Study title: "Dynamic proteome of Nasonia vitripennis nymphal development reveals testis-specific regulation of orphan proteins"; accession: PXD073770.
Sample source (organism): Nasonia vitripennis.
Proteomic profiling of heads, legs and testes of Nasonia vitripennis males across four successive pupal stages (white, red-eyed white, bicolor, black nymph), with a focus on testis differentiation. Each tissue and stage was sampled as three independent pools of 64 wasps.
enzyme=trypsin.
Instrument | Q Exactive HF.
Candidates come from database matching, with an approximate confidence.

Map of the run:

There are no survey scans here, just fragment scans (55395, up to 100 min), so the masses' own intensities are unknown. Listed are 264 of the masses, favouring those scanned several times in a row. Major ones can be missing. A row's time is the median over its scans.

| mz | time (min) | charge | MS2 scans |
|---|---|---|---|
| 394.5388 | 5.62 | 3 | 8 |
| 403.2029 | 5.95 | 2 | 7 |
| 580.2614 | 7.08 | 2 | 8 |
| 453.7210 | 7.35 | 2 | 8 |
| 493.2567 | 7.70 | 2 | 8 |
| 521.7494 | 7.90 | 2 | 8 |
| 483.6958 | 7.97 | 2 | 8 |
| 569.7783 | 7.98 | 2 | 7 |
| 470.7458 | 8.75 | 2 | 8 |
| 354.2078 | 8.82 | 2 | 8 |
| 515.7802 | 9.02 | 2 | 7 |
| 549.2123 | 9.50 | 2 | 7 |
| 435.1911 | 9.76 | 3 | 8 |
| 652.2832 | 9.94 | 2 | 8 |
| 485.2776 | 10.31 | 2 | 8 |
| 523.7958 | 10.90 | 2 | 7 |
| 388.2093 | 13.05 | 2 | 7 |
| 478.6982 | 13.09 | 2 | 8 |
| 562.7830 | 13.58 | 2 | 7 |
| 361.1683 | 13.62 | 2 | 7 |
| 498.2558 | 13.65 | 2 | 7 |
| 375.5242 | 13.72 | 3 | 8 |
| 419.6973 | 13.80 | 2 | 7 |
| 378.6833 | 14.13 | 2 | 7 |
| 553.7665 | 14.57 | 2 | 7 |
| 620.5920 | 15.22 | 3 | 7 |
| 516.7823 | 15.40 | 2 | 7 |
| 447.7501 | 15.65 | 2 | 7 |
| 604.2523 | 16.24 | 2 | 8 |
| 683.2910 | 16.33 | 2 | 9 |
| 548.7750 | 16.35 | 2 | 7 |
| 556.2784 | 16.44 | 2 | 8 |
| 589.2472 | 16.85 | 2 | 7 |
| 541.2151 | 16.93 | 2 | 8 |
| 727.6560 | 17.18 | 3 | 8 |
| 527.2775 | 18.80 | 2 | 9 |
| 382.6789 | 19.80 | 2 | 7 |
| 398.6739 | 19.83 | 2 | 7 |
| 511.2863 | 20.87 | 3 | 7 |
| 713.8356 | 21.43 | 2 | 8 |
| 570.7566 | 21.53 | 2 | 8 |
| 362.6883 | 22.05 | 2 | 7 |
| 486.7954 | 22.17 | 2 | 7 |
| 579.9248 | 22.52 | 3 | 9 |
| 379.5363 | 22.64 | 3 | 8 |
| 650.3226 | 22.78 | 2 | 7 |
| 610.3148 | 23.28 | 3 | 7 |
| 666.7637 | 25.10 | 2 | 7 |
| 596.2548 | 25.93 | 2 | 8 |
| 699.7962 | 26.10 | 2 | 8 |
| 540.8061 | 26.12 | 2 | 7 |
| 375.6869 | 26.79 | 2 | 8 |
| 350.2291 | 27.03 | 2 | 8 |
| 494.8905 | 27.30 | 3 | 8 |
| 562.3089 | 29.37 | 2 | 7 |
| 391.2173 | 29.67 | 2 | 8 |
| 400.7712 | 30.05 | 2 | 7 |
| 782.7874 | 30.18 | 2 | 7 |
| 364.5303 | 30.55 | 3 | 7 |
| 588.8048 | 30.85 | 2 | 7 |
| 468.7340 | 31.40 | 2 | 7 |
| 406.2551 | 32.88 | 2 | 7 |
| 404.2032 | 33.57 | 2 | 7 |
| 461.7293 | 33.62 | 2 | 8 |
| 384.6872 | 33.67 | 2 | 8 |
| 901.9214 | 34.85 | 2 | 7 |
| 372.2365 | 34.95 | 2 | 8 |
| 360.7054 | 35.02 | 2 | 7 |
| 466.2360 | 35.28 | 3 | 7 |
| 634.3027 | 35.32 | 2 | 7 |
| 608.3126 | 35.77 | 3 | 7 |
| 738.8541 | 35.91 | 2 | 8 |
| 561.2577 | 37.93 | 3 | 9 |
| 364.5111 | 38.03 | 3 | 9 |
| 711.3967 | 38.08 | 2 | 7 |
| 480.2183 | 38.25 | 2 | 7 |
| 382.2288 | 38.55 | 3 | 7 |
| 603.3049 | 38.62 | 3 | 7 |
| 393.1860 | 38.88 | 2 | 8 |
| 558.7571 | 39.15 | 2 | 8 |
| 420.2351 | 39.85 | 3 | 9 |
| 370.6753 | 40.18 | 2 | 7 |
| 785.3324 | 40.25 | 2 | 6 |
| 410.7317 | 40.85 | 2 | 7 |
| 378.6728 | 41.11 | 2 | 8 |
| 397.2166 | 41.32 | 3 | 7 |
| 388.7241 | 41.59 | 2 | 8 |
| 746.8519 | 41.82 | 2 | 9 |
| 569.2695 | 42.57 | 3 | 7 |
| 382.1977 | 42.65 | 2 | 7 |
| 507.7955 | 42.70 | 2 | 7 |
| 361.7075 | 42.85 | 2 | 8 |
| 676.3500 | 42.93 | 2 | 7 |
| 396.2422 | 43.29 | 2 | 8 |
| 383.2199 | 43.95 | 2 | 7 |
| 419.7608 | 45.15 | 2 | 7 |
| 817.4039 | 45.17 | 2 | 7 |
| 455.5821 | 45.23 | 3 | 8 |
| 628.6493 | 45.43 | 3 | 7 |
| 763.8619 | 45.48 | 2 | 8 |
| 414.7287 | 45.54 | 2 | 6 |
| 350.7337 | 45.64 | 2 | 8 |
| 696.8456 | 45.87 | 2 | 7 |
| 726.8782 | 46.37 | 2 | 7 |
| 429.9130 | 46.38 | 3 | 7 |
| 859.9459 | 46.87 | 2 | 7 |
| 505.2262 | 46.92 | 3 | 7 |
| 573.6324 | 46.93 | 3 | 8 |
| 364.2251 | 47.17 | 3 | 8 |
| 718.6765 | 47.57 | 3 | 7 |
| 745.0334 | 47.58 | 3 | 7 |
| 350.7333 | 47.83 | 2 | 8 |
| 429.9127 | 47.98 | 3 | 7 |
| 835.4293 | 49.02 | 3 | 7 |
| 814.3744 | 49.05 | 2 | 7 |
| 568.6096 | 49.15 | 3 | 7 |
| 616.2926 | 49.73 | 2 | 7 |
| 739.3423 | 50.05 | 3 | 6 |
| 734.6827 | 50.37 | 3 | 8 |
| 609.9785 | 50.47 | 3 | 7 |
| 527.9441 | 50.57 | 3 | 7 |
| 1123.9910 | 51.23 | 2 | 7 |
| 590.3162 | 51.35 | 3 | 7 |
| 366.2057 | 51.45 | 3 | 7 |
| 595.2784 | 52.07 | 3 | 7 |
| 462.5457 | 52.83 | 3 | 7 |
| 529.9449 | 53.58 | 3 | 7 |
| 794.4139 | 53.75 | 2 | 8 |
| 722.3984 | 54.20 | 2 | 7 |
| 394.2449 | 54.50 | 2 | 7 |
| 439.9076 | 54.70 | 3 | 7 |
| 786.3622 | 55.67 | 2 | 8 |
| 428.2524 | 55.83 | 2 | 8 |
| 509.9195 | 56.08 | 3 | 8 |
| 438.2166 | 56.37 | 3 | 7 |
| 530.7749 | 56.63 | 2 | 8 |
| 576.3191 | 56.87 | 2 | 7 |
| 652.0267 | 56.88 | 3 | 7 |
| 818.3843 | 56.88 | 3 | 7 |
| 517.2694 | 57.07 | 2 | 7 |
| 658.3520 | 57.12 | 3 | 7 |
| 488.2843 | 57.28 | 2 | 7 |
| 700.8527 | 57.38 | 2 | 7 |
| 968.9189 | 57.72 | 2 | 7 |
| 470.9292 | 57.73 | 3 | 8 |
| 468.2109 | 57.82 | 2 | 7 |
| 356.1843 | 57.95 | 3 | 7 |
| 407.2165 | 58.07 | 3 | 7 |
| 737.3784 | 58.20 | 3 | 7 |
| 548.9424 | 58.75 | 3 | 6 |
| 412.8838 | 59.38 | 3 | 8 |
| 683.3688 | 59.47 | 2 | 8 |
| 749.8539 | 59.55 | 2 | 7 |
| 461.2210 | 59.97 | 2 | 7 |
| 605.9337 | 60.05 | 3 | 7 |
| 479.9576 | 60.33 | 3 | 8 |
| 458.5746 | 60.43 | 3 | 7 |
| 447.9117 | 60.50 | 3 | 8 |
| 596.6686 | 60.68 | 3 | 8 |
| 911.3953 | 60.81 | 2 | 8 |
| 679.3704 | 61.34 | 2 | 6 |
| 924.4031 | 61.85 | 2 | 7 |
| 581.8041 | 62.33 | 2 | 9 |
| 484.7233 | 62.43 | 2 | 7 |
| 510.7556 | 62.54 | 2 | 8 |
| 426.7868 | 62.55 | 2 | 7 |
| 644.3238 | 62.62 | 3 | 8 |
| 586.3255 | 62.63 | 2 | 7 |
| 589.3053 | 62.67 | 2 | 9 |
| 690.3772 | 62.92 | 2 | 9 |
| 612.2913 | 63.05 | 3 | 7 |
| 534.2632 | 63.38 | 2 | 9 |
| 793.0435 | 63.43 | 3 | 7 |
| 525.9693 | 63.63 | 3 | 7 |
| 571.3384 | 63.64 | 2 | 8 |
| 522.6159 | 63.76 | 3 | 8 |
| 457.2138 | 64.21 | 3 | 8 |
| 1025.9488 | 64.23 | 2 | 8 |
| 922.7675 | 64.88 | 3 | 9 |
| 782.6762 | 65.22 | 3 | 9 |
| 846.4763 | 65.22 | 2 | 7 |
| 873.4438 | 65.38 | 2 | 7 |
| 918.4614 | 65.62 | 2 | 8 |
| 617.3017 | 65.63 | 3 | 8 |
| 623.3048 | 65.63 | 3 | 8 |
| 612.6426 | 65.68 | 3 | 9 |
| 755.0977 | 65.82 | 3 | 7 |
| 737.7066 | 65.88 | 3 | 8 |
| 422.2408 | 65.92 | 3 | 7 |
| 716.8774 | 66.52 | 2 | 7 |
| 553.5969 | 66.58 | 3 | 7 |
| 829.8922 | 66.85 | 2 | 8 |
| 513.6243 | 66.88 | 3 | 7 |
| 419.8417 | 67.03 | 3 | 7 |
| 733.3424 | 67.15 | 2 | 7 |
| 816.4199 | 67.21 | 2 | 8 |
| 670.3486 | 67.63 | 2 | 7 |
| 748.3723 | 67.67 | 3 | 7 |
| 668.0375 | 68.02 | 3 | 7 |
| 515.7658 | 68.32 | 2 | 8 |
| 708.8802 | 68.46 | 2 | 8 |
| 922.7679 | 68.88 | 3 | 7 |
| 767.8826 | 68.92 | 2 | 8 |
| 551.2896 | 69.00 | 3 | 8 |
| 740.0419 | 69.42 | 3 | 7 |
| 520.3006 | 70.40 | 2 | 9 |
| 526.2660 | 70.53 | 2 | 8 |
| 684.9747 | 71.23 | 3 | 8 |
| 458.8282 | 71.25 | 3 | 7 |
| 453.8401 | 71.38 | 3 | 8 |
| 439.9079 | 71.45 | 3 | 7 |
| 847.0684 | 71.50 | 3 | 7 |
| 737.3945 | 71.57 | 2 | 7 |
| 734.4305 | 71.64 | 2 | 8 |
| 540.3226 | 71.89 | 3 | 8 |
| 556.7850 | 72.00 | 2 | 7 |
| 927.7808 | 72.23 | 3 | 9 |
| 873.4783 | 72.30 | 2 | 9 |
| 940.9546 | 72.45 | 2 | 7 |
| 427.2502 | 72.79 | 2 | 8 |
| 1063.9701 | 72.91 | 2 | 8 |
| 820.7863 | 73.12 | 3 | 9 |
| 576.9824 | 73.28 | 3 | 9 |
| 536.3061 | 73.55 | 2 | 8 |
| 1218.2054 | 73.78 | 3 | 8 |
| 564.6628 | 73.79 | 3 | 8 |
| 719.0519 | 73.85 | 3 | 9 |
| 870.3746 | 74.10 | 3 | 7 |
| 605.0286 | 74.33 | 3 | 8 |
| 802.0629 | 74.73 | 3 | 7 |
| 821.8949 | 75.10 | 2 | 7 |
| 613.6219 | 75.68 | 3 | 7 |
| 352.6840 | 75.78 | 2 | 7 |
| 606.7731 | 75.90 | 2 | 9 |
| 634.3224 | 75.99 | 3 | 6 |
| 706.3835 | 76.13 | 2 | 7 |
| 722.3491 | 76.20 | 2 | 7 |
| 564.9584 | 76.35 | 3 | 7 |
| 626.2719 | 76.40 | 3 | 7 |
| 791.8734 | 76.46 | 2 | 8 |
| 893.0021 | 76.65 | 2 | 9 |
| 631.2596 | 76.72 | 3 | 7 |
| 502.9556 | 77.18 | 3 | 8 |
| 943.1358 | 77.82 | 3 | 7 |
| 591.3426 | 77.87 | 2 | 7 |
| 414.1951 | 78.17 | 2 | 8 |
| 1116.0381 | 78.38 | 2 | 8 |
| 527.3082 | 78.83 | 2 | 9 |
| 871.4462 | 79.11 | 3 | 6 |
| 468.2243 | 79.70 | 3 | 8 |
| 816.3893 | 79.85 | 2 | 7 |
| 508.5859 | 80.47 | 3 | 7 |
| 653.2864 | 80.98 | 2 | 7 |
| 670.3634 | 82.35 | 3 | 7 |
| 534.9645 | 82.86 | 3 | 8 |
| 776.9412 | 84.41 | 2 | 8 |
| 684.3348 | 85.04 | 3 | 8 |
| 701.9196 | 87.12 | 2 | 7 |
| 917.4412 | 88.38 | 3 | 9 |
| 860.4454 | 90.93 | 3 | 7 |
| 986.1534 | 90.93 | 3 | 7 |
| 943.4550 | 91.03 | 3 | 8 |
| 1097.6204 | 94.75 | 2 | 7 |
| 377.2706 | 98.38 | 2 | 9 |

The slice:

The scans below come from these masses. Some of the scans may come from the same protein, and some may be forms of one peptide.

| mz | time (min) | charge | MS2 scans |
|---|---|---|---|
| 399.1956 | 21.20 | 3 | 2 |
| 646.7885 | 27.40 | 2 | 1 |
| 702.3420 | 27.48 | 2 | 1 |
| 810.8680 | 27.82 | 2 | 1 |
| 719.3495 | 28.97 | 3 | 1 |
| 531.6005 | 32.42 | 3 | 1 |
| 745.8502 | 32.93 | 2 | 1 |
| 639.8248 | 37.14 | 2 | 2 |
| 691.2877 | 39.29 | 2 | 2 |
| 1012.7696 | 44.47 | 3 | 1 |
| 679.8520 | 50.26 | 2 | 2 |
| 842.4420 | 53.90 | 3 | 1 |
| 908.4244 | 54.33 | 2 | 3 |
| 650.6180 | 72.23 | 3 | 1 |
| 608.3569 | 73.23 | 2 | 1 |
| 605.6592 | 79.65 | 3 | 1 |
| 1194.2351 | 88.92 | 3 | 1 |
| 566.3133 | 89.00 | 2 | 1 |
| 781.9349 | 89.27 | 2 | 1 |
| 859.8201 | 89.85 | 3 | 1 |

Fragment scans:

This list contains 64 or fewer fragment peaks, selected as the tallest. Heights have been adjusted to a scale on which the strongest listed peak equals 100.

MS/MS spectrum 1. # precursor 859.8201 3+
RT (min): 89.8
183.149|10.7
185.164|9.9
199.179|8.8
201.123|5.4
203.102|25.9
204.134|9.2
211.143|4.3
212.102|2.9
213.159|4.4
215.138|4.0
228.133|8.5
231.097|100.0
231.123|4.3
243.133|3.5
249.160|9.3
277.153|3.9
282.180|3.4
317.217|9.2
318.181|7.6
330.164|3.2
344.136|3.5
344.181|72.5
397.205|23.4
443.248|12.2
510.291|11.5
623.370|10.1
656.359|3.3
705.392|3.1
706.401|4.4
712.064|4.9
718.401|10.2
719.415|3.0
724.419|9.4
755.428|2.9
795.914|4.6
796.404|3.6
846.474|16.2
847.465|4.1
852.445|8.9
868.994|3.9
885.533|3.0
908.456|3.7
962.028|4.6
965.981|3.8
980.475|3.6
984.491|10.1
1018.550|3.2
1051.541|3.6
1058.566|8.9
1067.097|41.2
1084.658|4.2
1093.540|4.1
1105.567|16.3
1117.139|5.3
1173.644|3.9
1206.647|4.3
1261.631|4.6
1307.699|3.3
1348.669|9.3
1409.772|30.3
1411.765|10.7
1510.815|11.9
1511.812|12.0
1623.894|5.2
Putative IDs:
1. TEIVPLADILTPNHFELELLLGK via the M+2 peak - 99%
Peak assignments: internal-PL-CO (183.149) | internal-IV-CO (185.164) | a_2 (203.102) | y_2 (204.134) | internal-PL (211.143) | internal-PN (212.102) | internal-IV (213.159) | internal-LT (215.138) | b_2 (231.097) | internal-EI (243.133) | internal-PLA (282.180) | y_3 (317.217) | b_3 (344.181) | internal-PLAD (397.205) | b_4 (443.248) | internal-PLADI (510.291) | internal-PLADIL (623.370) | y_12 2+ (705.392) | b_7-H2O (706.401) | b_7 (724.419) | y_15 2+ (868.994) | y_17 2+ (962.028) | y_19 2+ (1067.097) | b_22-NH3 2+ (1206.647) | y_12 (1409.772) | y_13 (1510.815) | y_13 isotope (1511.812) | y_14 (1623.894)

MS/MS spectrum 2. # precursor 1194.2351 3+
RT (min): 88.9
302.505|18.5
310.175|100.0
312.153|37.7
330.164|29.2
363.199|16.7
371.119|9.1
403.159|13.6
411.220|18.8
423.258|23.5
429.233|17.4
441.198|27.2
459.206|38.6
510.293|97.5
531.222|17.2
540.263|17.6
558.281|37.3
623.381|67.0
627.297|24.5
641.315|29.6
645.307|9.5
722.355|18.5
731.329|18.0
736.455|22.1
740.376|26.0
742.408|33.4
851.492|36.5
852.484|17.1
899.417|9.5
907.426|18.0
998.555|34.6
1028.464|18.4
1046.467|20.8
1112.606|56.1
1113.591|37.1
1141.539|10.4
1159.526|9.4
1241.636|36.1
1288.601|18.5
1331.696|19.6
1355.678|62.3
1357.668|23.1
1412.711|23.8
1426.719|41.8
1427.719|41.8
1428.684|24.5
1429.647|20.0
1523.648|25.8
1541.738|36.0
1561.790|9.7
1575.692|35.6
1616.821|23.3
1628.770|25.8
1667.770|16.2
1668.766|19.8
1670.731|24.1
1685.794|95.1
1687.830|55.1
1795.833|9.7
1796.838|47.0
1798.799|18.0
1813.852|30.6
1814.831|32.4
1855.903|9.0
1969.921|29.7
Putative IDs:
1. ESLEVSIQC(cam)LESAYGVQGSDANENFDILSIYK via the M+2 peak - 99%
Peak assignments: y_2 (310.175) | b_3-H2O (312.153) | b_3 (330.164) | y_3 (423.258) | internal-SLEV (429.233) | b_4-H2O (441.198) | b_4 (459.206) | y_4 (510.293) | internal-QC(cam)LE (531.222) | b_5-H2O (540.263) | b_5 (558.281) | y_5 (623.381) | b_6-H2O (627.297) | b_6 (645.307) | y_6 (736.455) | b_7-H2O (740.376) | y_7 (851.492) | y_16 2+ (907.426) | y_8 (998.555) | b_9-H2O (1028.464) | b_9 (1046.467) | y_9 (1112.606) | b_10-H2O (1141.539) | y_10 (1241.636) | b_11 (1288.601) | y_11 (1355.678) | y_12 (1426.719) | y_12 isotope (1427.719) | b_13-NH3 (1429.647) | y_13 (1541.738) | y_14 (1628.770) | y_15-H2O (1667.770) | y_15-NH3 (1668.766) | y_15 (1685.794) | y_16-H2O (1795.833) | y_16-NH3 (1796.838) | y_16 (1813.852) | y_18 (1969.921)

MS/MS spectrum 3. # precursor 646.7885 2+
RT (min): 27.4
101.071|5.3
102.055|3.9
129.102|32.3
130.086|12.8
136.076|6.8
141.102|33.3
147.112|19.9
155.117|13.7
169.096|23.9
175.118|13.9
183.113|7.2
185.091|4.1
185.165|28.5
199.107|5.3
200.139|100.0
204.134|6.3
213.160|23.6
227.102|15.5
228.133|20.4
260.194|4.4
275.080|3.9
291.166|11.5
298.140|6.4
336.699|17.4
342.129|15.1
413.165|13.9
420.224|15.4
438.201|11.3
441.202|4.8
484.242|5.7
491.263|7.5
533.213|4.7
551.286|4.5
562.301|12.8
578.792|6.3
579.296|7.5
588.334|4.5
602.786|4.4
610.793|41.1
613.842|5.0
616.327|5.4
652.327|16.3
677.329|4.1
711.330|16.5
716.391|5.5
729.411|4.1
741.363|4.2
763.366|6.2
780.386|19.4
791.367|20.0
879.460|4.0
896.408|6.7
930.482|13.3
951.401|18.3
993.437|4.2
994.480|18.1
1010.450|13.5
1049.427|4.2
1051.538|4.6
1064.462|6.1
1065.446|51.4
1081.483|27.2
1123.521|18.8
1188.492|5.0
Putative IDs:
1. NINC(cam)NDAAC(cam)LK - 99%
Peak assignments: y_1-H2O (129.102) | y_1-NH3 (130.086) | y_1 (147.112) | a_2 (200.139) | b_2 (228.133) | y_2 (260.194) | y_3 (420.224) | y_4 (491.263) | y_5 (562.301) | y_6 (677.329) | y_7 (791.367) | y_8 (951.401) | y_9 (1065.446)
Probably co-isolated: APEDVQTIM(ox)SGK [z=2] - b_2 (169.096) | y_2 (204.134) | y_3 (291.166) | b_3 (298.140) | b_4 (413.165) | y_4 (438.201) | y_5 (551.286) | y_6 (652.327) | y_7 (780.386) | y_8 (879.460) | y_9 (994.480) | y_10 (1123.521)

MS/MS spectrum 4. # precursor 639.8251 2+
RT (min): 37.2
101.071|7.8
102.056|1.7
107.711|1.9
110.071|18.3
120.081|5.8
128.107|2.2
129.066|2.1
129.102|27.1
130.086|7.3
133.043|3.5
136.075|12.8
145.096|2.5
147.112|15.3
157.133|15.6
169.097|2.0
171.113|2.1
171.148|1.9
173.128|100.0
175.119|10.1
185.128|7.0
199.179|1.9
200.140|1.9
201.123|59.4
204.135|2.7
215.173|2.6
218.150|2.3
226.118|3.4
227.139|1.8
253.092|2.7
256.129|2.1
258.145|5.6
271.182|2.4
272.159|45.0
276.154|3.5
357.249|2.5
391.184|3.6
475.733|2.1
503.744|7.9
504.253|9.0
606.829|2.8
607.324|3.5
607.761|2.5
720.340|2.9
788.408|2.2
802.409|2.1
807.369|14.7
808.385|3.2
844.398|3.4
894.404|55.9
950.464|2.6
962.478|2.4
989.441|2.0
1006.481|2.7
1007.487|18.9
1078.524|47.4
Putative IDs:
1. TVAISSTDIDEK - 99%
Peak assignments: imm(E) (102.056) | y_1-H2O (129.102) | y_1-NH3 (130.086) | y_1 (147.112) | internal-AI-CO (157.133) | internal-VA (171.113) | a_2 (173.128) | internal-AI (185.128) | b_2 (201.123) | y_2-H2O (258.145) | b_3 (272.159) | y_2 (276.154) | y_3 (391.184) | y_6 (720.340) | y_7 (807.369) | y_8 (894.404) | y_9 (1007.487) | y_10 (1078.524)

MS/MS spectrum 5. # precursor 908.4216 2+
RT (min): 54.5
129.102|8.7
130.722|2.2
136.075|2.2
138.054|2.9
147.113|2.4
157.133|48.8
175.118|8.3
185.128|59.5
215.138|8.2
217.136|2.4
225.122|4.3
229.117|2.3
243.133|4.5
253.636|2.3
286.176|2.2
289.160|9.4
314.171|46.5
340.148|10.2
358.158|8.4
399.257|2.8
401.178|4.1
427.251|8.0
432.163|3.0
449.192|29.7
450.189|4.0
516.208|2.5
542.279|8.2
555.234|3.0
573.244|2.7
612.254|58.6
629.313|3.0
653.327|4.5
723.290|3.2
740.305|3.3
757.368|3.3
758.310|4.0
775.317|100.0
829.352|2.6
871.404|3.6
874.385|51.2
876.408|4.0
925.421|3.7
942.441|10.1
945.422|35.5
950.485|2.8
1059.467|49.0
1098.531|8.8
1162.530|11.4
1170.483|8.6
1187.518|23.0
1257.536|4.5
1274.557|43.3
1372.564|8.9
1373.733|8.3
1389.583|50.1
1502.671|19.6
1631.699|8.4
Putative IDs:
1. AIELDSQNAVYYC(cam)NR - 99%
Peak assignments: imm(Y) (136.075) | a_2 (157.133) | y_1 (175.118) | b_2 (185.128) | internal-IE-CO (215.138) | internal-IE-H2O (225.122) | internal-LD (229.117) | internal-IE (243.133) | a_3 (286.176) | y_2 (289.160) | b_3 (314.171) | internal-ELD-H2O (340.148) | internal-ELD (358.158) | a_4 (399.257) | internal-SQNA (401.178) | b_4 (427.251) | y_3-NH3 (432.163) | y_3 (449.192) | b_5 (542.279) | y_4 (612.254) | b_6 (629.313) | b_7 (757.368) | y_5 (775.317) | b_8 (871.404) | y_6 (874.385) | b_9-NH3 (925.421) | b_9 (942.441) | y_7 (945.422) | y_8 (1059.467) | y_9-NH3 (1170.483) | y_9 (1187.518) | y_10-NH3 (1257.536) | y_10 (1274.557) | y_11-NH3 (1372.564) | y_11 (1389.583) | y_12 (1502.671) | y_13 (1631.699)

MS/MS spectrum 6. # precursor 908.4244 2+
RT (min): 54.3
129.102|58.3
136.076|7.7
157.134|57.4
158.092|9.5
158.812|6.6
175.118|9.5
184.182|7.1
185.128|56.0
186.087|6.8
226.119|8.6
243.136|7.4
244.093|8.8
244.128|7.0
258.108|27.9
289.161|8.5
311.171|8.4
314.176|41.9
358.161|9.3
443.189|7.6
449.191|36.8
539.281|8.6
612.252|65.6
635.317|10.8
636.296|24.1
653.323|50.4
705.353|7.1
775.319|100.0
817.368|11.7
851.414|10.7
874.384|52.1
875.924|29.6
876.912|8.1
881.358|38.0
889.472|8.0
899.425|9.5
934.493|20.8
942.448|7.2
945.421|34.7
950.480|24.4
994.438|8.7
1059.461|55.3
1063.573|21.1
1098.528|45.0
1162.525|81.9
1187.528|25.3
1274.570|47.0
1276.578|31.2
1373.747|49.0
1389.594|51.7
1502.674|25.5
Same precursor as scan 5 and at about the same time. Shared peaks include that scan's y_5, y_6, y_7, y_8, y_9, y_10, y_11 and y_12.
Putative IDs:
1. AIELDSQNAVYYC(cam)NR - 99%
Peak assignments: imm(Y) (136.076) | a_2 (157.134) | y_1-NH3 (158.092) | y_1 (175.118) | b_2 (185.128) | internal-NA (186.087) | y_2 (289.161) | b_3 (314.176) | internal-ELD (358.161) | y_3 (449.191) | y_4 (612.252) | y_5 (775.319) | y_6 (874.384) | precursor-H2O 2+ (899.425) | b_9 (942.448) | y_7 (945.421) | y_8 (1059.461) | y_9 (1187.528) | y_10 (1274.570) | y_11 (1389.594) | y_12 (1502.674)

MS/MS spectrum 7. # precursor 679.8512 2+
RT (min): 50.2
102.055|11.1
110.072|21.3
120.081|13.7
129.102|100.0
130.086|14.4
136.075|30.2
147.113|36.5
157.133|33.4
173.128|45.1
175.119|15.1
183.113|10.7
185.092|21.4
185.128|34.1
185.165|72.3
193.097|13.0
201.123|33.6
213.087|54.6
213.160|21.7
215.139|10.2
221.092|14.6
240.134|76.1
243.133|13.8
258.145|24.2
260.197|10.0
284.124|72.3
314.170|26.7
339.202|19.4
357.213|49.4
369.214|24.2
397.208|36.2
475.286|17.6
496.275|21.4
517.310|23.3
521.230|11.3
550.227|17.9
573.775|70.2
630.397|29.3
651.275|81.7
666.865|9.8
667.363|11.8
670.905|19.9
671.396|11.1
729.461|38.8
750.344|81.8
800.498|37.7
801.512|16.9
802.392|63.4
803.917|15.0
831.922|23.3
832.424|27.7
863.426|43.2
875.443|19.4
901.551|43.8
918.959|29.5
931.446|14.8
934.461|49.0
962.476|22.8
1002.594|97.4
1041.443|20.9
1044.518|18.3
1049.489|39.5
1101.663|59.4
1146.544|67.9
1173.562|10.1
Putative IDs:
1. ALELEPDNESLK via the M+1 peak - 85%
Peak assignments: imm(E) (102.055) | y_1-H2O (129.102) | y_1-NH3 (130.086) | y_1 (147.113) | a_2 (157.133) | b_2 (185.128) | y_2 (260.197) | b_3 (314.170) | y_7 (802.392) | y_9 (1044.518) | y_10 (1173.562)

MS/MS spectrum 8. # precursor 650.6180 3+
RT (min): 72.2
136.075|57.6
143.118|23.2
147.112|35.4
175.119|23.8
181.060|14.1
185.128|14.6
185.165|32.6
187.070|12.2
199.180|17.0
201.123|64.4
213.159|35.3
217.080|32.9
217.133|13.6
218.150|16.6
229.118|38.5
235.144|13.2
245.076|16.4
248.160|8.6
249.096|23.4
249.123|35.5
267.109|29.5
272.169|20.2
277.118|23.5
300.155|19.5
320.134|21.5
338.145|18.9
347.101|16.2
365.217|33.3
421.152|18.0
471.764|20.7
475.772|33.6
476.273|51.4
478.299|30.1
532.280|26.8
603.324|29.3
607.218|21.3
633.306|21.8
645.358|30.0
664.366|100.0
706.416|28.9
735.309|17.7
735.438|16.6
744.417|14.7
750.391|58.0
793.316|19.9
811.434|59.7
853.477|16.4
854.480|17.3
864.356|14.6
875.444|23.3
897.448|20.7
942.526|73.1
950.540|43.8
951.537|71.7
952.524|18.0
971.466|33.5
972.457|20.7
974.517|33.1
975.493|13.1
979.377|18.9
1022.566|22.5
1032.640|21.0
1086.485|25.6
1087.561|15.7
Putative IDs:
1. DEKPYC(cam)ADC(cam)FGELFAK - 99%
Peak assignments: imm(Y) (136.075) | y_1 (147.112) | y_2-NH3 (201.123) | a_2 (217.080) | y_2 (218.150) | b_2 (245.076) | internal-GEL (300.155) | internal-C(cam)AD (347.101) | y_3 (365.217) | internal-PYC(cam) (421.152) | y_4 (478.299) | internal-PYC(cam)AD (607.218) | y_6 (664.366) | b_6 (793.316) | y_7 (811.434) | b_7 (864.356) | y_8 (971.466) | b_8 (979.377) | y_9 (1086.485)

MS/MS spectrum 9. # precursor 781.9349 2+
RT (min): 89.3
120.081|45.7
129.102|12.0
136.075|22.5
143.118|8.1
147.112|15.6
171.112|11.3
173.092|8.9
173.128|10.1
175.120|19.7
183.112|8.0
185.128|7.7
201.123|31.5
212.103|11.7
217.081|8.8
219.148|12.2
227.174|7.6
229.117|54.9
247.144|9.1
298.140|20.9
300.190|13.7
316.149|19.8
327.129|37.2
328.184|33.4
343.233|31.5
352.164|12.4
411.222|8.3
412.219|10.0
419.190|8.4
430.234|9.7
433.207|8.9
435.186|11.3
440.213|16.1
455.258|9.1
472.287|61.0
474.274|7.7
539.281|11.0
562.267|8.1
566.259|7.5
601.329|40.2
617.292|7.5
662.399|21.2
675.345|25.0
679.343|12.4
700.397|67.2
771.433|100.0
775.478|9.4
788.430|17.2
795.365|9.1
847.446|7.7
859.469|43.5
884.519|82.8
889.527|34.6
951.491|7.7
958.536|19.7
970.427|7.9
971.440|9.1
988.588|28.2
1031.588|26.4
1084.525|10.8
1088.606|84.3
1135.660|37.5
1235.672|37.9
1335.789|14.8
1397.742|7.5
Putative IDs:
1. LDVFGFLAVEPLSR - 99%
Peak assignments: imm(F) (120.081) | internal-AV-CO (143.118) | internal-AV (171.112) | y_1 (175.120) | internal-LA (185.128) | a_2 (201.123) | internal-VF-CO (219.148) | b_2 (229.117) | internal-VF (247.144) | a_3 (300.190) | b_3 (328.184) | internal-FGF (352.164) | internal-DVFG (419.190) | y_4-NH3 (455.258) | y_4 (472.287) | y_5 (601.329) | b_6 (679.343) | y_6 (700.397) | y_7 (771.433) | y_8 (884.519) | y_9 (1031.588) | y_10 (1088.606) | y_11 (1235.672)
Probably co-isolated: ATFDISLVVPNDLVALSNMPVK [z=3] - y_1 (147.112) | b_2 (173.092) | y_3 (343.233) | b_4 (435.186) | y_4 (474.274) | y_6 (675.345) | y_7 (788.430) | y_8 (859.469) | y_9 (958.536) | y_13 (1397.742)

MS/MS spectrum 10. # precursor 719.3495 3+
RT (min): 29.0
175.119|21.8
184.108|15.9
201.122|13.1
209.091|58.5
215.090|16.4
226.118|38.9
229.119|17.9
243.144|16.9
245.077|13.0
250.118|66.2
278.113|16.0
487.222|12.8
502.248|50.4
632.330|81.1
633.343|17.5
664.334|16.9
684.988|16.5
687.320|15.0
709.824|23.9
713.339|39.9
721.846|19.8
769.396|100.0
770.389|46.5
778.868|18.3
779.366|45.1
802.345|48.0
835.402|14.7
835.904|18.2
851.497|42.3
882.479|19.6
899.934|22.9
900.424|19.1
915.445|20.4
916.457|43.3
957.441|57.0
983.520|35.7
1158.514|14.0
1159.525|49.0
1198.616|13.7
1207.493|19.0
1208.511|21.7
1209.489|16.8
Putative IDs:
1. NKDELNDENTTLHSQIER - 90%
Peak assignments: y_1 (175.119) | b_2-NH3 (226.118) | b_2 (243.144) | internal-DE (245.077) | b_4 (487.222) | y_5 (632.330) | y_11 2+ (664.334) | precursor-H2O 3+ (713.339) | y_12 2+ (721.846) | y_6 (769.396) | y_13 2+ (778.868) | y_14 2+ (835.402) | y_14 2+ isotope (835.904) | y_7 (882.479) | y_15 2+ (899.934) | y_16 2+ (957.441) | y_8 (983.520) | y_10 (1198.616)

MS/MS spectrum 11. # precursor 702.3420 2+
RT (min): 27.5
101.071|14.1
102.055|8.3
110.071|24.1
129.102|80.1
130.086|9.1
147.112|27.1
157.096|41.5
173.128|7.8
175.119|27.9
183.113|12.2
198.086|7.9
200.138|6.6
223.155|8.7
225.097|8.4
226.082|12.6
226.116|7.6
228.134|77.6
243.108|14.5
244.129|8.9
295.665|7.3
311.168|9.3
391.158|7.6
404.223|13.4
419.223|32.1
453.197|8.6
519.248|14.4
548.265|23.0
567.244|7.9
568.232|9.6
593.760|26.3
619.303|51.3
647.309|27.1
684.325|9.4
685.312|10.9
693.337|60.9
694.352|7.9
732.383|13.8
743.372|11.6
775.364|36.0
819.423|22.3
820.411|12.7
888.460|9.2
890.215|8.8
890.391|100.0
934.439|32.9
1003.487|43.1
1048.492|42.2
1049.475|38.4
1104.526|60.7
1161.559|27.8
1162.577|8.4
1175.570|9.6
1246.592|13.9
Putative IDs:
1. QNLNDSIAESNAK - 99%
Peak assignments: a_1 (101.071) | imm(E) (102.055) | y_1-H2O (129.102) | y_1-NH3 (130.086) | y_1 (147.112) | y_2-H2O (200.138) | b_2-H2O (225.097) | b_2-NH3 (226.082) | b_2 (243.108) | y_4 (419.223) | y_5 (548.265) | b_5-H2O (567.244) | b_5-NH3 (568.232) | y_6 (619.303) | precursor-H2O 2+ (693.337) | y_7 (732.383) | y_8 (819.423) | y_9 (934.439) | y_10 (1048.492) | y_11 (1161.559)
Probably co-isolated: GVAATIDQQDTQR [z=2] - b_2 (157.096) | y_1 (175.119) | b_3 (228.134) | y_3 (404.223) | y_4 (519.248) | y_5 (647.309) | y_6 (775.364) | y_7 (890.391) | y_9 (1104.526) | y_11 (1246.592)

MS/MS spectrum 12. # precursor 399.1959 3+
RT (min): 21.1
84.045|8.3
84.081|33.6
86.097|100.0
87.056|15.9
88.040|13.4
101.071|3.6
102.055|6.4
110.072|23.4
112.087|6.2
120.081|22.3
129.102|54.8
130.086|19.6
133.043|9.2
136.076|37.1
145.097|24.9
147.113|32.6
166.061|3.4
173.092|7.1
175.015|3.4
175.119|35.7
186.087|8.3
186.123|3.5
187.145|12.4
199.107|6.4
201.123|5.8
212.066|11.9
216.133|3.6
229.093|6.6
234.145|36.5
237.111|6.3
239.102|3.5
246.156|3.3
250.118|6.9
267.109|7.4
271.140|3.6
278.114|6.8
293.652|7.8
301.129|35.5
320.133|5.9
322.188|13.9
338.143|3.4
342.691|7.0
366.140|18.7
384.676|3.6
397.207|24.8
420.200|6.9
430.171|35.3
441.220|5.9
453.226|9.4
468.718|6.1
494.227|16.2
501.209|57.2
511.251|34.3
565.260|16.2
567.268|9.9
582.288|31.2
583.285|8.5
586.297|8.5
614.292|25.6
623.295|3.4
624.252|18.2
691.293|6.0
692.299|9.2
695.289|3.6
Putative IDs:
1. YHEALANYSK - 99%
Peak assignments: imm(E-H2O) (84.045) | imm(K-NH3) (84.081) | imm(L/I) (86.097) | imm(N) (87.056) | imm(E) (102.055) | imm(H) (110.072) | y_1-H2O (129.102) | y_1-NH3 (130.086) | imm(Y) (136.076) | y_1 (147.113) | internal-AN (186.087) | y_3 2+ (199.107) | y_2-H2O (216.133) | y_2 (234.145) | internal-NY-CO (250.118) | internal-HE (267.109) | internal-NY (278.114) | b_2 (301.129) | internal-HEA-H2O (320.133) | internal-HEA (338.143) | y_3 (397.207) | b_3 (430.171) | y_4-NH3 (494.227) | b_4 (501.209) | y_4 (511.251) | y_5-NH3 (565.260) | y_5 (582.288) | a_5 (586.297) | b_5 (614.292)

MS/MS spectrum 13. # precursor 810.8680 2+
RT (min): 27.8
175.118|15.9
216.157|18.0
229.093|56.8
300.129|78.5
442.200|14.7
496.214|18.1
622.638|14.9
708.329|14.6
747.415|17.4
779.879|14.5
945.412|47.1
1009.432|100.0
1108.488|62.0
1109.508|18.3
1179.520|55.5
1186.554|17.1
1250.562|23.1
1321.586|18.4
Putative IDs:
1. NNAAAAVGEDGM(ox)ETVR - 99%
Peak assignments: y_1 (175.118) | b_2 (229.093) | b_3 (300.129) | b_5 (442.200) | b_6-NH3 (496.214) | y_6 (708.329) | y_9 (1009.432) | y_10 (1108.488) | y_11 (1179.520) | y_12 (1250.562) | y_13 (1321.586)

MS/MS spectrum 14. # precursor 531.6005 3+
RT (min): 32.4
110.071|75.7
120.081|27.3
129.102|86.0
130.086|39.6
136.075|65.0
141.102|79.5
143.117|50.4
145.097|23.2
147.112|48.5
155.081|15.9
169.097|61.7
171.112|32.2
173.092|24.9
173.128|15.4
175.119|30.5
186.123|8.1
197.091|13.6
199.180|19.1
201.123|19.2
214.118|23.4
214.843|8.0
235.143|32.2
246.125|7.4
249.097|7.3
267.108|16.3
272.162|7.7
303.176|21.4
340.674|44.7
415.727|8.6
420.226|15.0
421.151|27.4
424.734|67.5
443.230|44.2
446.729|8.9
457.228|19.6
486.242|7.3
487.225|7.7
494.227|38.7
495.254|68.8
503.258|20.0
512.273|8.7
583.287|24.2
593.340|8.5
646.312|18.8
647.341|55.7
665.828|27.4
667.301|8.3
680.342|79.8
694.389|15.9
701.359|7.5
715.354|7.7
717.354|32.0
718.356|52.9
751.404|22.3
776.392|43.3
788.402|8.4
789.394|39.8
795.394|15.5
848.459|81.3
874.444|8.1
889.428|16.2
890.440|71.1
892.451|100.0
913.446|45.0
Putative IDs:
1. YVLRDEHPYC(cam)IK - 99%
Peak assignments: imm(H) (110.071) | y_1-H2O (129.102) | y_1-NH3 (130.086) | imm(Y) (136.075) | y_1 (147.112) | a_2 (235.143) | y_5 2+ (340.674) | y_3 (420.226) | internal-PYC(cam) (421.151) | b_7 2+ (457.228) | y_4 (583.287) | b_5 (647.341) | y_10 2+ (665.828) | b_10 2+ (667.301) | y_5 (680.342) | b_6 (776.392) | b_7 (913.446)
Probably co-isolated: AVTAADLDGAR [z=2] - b_2 (171.112) | y_1 (175.119) | y_3 (303.176) | y_6 (646.312) | y_7 (717.354) | y_9 (889.428)

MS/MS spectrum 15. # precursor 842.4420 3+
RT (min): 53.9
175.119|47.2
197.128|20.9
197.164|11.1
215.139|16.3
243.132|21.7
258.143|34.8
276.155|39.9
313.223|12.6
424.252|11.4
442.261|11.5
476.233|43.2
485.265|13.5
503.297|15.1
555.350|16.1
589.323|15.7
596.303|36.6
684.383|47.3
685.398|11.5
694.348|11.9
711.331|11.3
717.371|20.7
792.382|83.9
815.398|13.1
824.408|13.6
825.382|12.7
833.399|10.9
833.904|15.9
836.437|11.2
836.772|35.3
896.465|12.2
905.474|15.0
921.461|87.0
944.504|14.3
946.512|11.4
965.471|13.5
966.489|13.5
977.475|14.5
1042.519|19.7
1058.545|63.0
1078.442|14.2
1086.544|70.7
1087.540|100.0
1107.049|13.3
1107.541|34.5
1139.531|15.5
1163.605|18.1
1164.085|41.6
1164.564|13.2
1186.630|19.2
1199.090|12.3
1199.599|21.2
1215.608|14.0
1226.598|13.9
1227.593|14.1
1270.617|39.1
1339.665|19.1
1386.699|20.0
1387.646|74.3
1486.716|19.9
Putative IDs:
1. KALELEPDNESLKNNLQIAEEK - 99%
Peak assignments: y_2-H2O (258.143) | y_2 (276.155) | b_3 (313.223) | b_4-H2O (424.252) | b_4 (442.261) | y_4 (476.233) | b_5 (555.350) | y_5 (589.323) | b_6 (684.383) | y_6 (717.371) | precursor-H2O 3+ (836.437) | precursor-NH3 3+ (836.772) | b_8 (896.465) | y_16 2+ (921.461) | y_8 (944.504) | y_17-NH3 2+ (977.475) | y_18 2+ (1042.519) | y_9 (1058.545) | y_19 2+ (1107.049) | y_20 2+ (1163.605) | y_10 (1186.630) | y_21 2+ (1199.090) | y_21 2+ isotope (1199.599) | b_11 (1226.598) | b_11 isotope (1227.593) | b_12 (1339.665)

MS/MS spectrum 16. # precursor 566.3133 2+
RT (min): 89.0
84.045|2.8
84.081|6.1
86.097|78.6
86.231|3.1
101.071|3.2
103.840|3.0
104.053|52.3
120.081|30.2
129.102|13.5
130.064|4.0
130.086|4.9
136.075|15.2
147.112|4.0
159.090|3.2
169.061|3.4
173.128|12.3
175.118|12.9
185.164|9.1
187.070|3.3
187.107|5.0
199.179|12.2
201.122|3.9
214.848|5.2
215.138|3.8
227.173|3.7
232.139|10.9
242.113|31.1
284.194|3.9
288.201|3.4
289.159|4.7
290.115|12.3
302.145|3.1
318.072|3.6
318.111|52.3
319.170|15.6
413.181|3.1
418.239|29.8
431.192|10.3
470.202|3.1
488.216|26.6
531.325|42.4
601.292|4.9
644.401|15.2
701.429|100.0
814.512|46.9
Putative IDs:
1. (ac)-SGMLGLIVSGR - 99%
Peak assignments: imm(L/I) (86.097) | imm(M) (104.053) | b_2-H2O (169.061) | y_1 (175.118) | b_2 (187.070) | internal-VS (187.107) | internal-LI-CO (199.179) | internal-LI (227.173) | y_2 (232.139) | internal-LGL (284.194) | a_3 (290.115) | y_3-NH3 (302.145) | b_3 (318.111) | y_3 (319.170) | b_4-H2O (413.181) | y_4 (418.239) | b_4 (431.192) | b_5-H2O (470.202) | b_5 (488.216) | y_5 (531.325) | b_6 (601.292) | y_6 (644.401) | y_7 (701.429) | y_8 (814.512)

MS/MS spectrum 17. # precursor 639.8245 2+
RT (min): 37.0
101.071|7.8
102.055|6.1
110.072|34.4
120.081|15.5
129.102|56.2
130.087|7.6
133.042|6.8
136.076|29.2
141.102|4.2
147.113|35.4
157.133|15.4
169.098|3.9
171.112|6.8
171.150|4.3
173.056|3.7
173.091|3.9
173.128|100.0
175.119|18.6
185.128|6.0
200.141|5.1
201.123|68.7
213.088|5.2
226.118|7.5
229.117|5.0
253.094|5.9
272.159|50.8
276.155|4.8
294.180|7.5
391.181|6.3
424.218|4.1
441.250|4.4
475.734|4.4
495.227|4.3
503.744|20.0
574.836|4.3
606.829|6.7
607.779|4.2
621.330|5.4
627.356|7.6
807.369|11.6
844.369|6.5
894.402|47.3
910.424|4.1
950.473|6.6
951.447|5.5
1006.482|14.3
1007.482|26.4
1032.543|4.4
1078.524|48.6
The same precursor as scan 4 and at about the same time. Shared peaks include scan 4's b_3, y_1, y_2, y_3, y_7, y_8, y_9 and y_10.
Putative IDs:
1. TVAISSTDIDEK - 99%
Peak assignments: imm(E) (102.055) | y_1-H2O (129.102) | y_1-NH3 (130.087) | y_1 (147.113) | internal-AI-CO (157.133) | internal-VA (171.112) | a_2 (173.128) | internal-AI (185.128) | b_2 (201.123) | internal-DI (229.117) | b_3 (272.159) | y_2 (276.155) | y_3 (391.181) | y_7 (807.369) | y_8 (894.402) | y_9 (1007.482) | y_10 (1078.524)

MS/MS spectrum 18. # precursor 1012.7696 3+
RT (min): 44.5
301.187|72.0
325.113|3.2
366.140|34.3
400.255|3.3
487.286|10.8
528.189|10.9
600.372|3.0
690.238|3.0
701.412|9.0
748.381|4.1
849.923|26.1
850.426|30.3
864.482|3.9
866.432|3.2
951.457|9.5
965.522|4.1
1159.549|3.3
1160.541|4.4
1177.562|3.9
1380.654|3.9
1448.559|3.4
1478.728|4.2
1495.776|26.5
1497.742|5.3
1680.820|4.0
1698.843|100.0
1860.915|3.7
Putative IDs: not identified

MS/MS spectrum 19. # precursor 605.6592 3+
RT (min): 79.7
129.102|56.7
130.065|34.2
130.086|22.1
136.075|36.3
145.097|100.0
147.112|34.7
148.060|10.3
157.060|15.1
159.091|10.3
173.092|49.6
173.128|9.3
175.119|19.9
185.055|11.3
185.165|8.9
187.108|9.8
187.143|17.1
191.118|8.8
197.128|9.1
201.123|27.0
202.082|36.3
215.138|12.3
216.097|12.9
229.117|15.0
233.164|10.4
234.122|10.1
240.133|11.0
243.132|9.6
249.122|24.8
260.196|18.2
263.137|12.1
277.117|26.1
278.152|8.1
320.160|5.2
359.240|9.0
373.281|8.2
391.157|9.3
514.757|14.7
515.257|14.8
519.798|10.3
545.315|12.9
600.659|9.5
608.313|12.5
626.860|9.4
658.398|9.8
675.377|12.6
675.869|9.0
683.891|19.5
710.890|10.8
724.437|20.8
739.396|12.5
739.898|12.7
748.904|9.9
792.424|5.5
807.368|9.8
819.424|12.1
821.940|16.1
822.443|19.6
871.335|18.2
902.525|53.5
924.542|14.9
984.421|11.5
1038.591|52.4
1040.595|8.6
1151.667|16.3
Putative IDs:
1. TAFENTINSLHDVLLK - 99%
Peak assignments: y_1-H2O (129.102) | y_1-NH3 (130.086) | a_2 (145.097) | y_1 (147.112) | b_2 (173.092) | y_3 2+ (187.143) | y_2 (260.196) | b_3 (320.160) | y_3 (373.281) | internal-FEN (391.157) | y_9 2+ (519.798) | y_11 2+ (626.860) | y_12-NH3 2+ (675.377) | y_12 2+ (683.891) | y_6 (724.437) | y_13-H2O 2+ (739.396) | y_13-NH3 2+ (739.898) | y_14 2+ (821.940) | y_14 2+ isotope (822.443) | y_8 (924.542) | y_9 (1038.591) | y_10 (1151.667)

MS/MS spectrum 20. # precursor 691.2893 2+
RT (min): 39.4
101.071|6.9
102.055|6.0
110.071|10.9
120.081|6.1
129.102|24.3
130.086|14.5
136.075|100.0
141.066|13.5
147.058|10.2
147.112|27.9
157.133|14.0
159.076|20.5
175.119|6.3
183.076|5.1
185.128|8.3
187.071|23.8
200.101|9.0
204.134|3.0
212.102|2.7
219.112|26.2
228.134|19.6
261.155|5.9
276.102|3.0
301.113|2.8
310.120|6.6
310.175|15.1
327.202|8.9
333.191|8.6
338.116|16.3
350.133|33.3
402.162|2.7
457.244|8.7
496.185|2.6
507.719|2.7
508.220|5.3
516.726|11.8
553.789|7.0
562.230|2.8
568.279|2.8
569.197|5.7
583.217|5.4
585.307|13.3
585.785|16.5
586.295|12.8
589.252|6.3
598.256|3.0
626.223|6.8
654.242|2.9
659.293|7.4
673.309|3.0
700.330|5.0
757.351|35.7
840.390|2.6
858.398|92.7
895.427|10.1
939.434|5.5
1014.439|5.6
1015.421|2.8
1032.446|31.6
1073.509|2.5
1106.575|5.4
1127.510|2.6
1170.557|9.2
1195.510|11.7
Putative IDs: unidentified

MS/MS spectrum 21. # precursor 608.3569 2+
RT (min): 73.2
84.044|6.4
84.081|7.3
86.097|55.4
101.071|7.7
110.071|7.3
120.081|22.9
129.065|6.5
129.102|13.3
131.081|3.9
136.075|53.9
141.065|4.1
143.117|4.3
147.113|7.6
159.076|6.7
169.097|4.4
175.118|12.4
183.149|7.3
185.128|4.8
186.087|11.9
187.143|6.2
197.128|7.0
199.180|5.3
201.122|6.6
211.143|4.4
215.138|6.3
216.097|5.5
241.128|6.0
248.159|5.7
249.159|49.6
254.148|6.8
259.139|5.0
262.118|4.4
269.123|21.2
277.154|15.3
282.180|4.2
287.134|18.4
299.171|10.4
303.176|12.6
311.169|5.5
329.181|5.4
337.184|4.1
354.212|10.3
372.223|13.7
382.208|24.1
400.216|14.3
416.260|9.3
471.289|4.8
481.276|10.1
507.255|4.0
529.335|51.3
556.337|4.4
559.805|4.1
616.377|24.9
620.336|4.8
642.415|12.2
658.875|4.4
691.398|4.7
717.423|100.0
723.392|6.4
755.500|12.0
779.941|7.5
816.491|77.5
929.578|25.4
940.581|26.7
Putative IDs:
1. AGGTLVTSLLGAR - 99%
Peak assignments: imm(L/I) (86.097) | a_2 (101.071) | b_2 (129.065) | internal-GT-CO (131.081) | internal-GT-H2O (141.065) | internal-GT (159.076) | y_1 (175.118) | b_3 (186.087) | internal-TL-CO (187.143) | internal-TL-H2O (197.128) | internal-VT (201.122) | internal-TL (215.138) | internal-GGT (216.097) | a_4 (259.139) | b_4-H2O (269.123) | b_4 (287.134) | y_3 (303.176) | internal-GGTL (329.181) | a_5 (372.223) | b_5-H2O (382.208) | b_5 (400.216) | y_4 (416.260) | b_6-H2O (481.276) | y_6 (616.377) | y_7 (717.423) | y_8 (816.491) | y_9 (929.578)
Probably co-isolated: YLGQLIPAITK [z=2] - y_1 (147.113) | y_2 (248.159) | b_2 (277.154) | y_5 (529.335) | y_6 (642.415) | y_7 (755.500) | y_9 (940.581)

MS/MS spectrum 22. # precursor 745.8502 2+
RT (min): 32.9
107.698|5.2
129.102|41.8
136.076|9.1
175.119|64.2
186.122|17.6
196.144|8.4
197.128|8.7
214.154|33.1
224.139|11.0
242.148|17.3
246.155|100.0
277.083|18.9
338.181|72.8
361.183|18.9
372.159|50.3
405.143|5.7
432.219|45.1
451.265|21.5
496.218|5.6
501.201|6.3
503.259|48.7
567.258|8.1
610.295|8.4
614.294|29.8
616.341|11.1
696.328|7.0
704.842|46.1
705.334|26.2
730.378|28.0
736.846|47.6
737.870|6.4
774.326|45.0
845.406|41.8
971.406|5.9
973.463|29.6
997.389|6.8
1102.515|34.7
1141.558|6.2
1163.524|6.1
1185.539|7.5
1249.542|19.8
Putative IDs:
1. QLM(ox)EQDNLAADAR - 99%
Peak assignments: y_1 (175.119) | a_2 (214.154) | b_2-H2O (224.139) | b_2 (242.148) | y_2 (246.155) | internal-M(ox)E (277.083) | y_3 (361.183) | b_3-NH3 (372.159) | internal-M(ox)EQ (405.143) | y_4 (432.219) | b_4-NH3 (501.201) | y_5 (503.259) | y_6 (616.341) | y_7 (730.378) | precursor-H2O 2+ (736.846) | y_8 (845.406) | b_8-NH3 (971.406) | y_9 (973.463) | y_10 (1102.515) | y_11-CH4SO (1185.539) | y_11 (1249.542)

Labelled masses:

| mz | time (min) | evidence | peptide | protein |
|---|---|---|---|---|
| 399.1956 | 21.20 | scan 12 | YHEALANYSK | SGTA homodimerisation domain-containing protein (A0A7M7R4I9) |
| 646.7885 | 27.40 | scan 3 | NINC(cam)NDAAC(cam)LK | Carboxylesterase type B domain-containing protein (A0A7M7G691) |
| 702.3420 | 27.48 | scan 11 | QNLNDSIAESNAK | Nucleoprotein TPR (A0A7M7PX75) |
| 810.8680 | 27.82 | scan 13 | NNAAAAVGEDGM(ox)ETVR | Carboxylesterase type B domain-containing protein (A0A7M7G691) |
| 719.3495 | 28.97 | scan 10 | NKDELNDENTTLHSQIER | Nucleoprotein TPR (A0A7M7PX75) |
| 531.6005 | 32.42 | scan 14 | YVLRDEHPYC(cam)IK | LIM zinc-binding domain-containing protein (A0A7M7Q557) |
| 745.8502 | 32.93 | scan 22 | QLM(ox)EQDNLAADAR | SGTA homodimerisation domain-containing protein (A0A7M7R4I9) |
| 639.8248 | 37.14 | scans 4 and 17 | TVAISSTDIDEK | Pyridoxal kinase (A0A7M7HCE3) |
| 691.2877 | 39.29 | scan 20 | unlabelled | - |
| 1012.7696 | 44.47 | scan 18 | unlabelled | - |
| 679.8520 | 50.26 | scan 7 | ALELEPDNESLK via the M+1 peak | SGTA homodimerisation domain-containing protein (A0A7M7R4I9) |
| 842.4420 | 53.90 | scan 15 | KALELEPDNESLKNNLQIAEEK | SGTA homodimerisation domain-containing protein (A0A7M7R4I9) |
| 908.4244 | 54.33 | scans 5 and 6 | AIELDSQNAVYYC(cam)NR | SGTA homodimerisation domain-containing protein (A0A7M7R4I9) |
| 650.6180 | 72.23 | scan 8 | DEKPYC(cam)ADC(cam)FGELFAK | LIM zinc-binding domain-containing protein (A0A7M7Q557) |
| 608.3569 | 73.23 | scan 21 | AGGTLVTSLLGAR | Carboxylesterase type B domain-containing protein (A0A7M7G691) |
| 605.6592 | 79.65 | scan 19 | TAFENTINSLHDVLLK | Pyridoxal kinase (A0A7M7HCE3) |
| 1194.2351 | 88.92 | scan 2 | ESLEVSIQC(cam)LESAYGVQGSDANENFDILSIYK via the M+2 peak | SGTA homodimerisation domain-containing protein (A0A7M7R4I9) |
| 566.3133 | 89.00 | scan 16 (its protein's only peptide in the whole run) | (ac)-SGMLGLIVSGR | OPI10-like protein (A0A7M7G5S6) (rests on one peptide) |
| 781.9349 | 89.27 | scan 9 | LDVFGFLAVEPLSR | Carboxylesterase type B domain-containing protein (A0A7M7G691) |
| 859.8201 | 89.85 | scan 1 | TEIVPLADILTPNHFELELLLGK via the M+2 peak | Pyridoxal kinase (A0A7M7HCE3) |

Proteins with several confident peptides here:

- Scans 1, 4, 17 and 19: 3 peptides of Pyridoxal kinase (100123465, A0A7M7HCE3). These scans cover residues 145-167, 189-200 and 248-263 of its 305 residues.
- Scans 2, 5, 6, 7, 12, 15 and 22: 6 peptides of SGTA homodimerisation domain-containing protein (A0A7M7R4I9). These scans cover residues 16-60, 95-119 and 172-193 of its 297 residues.
- Scans 3, 9, 13 and 21: 4 peptides of Carboxylesterase type B domain-containing protein (100121165, A0A7M7G691). These scans cover residues 173-188, 387-400, 443-455 and 491-501 of its 736 residues.
- Scans 8 and 14: 2 peptides of LIM zinc-binding domain-containing protein (A0A7M7Q557). These scans cover residues 86-97 and 271-286 of its 348 residues.
- Scans 10 and 11: 2 peptides of Nucleoprotein TPR (A0A7M7PX75). These scans cover residues 123-140 and 1435-1447 of its 2352 residues.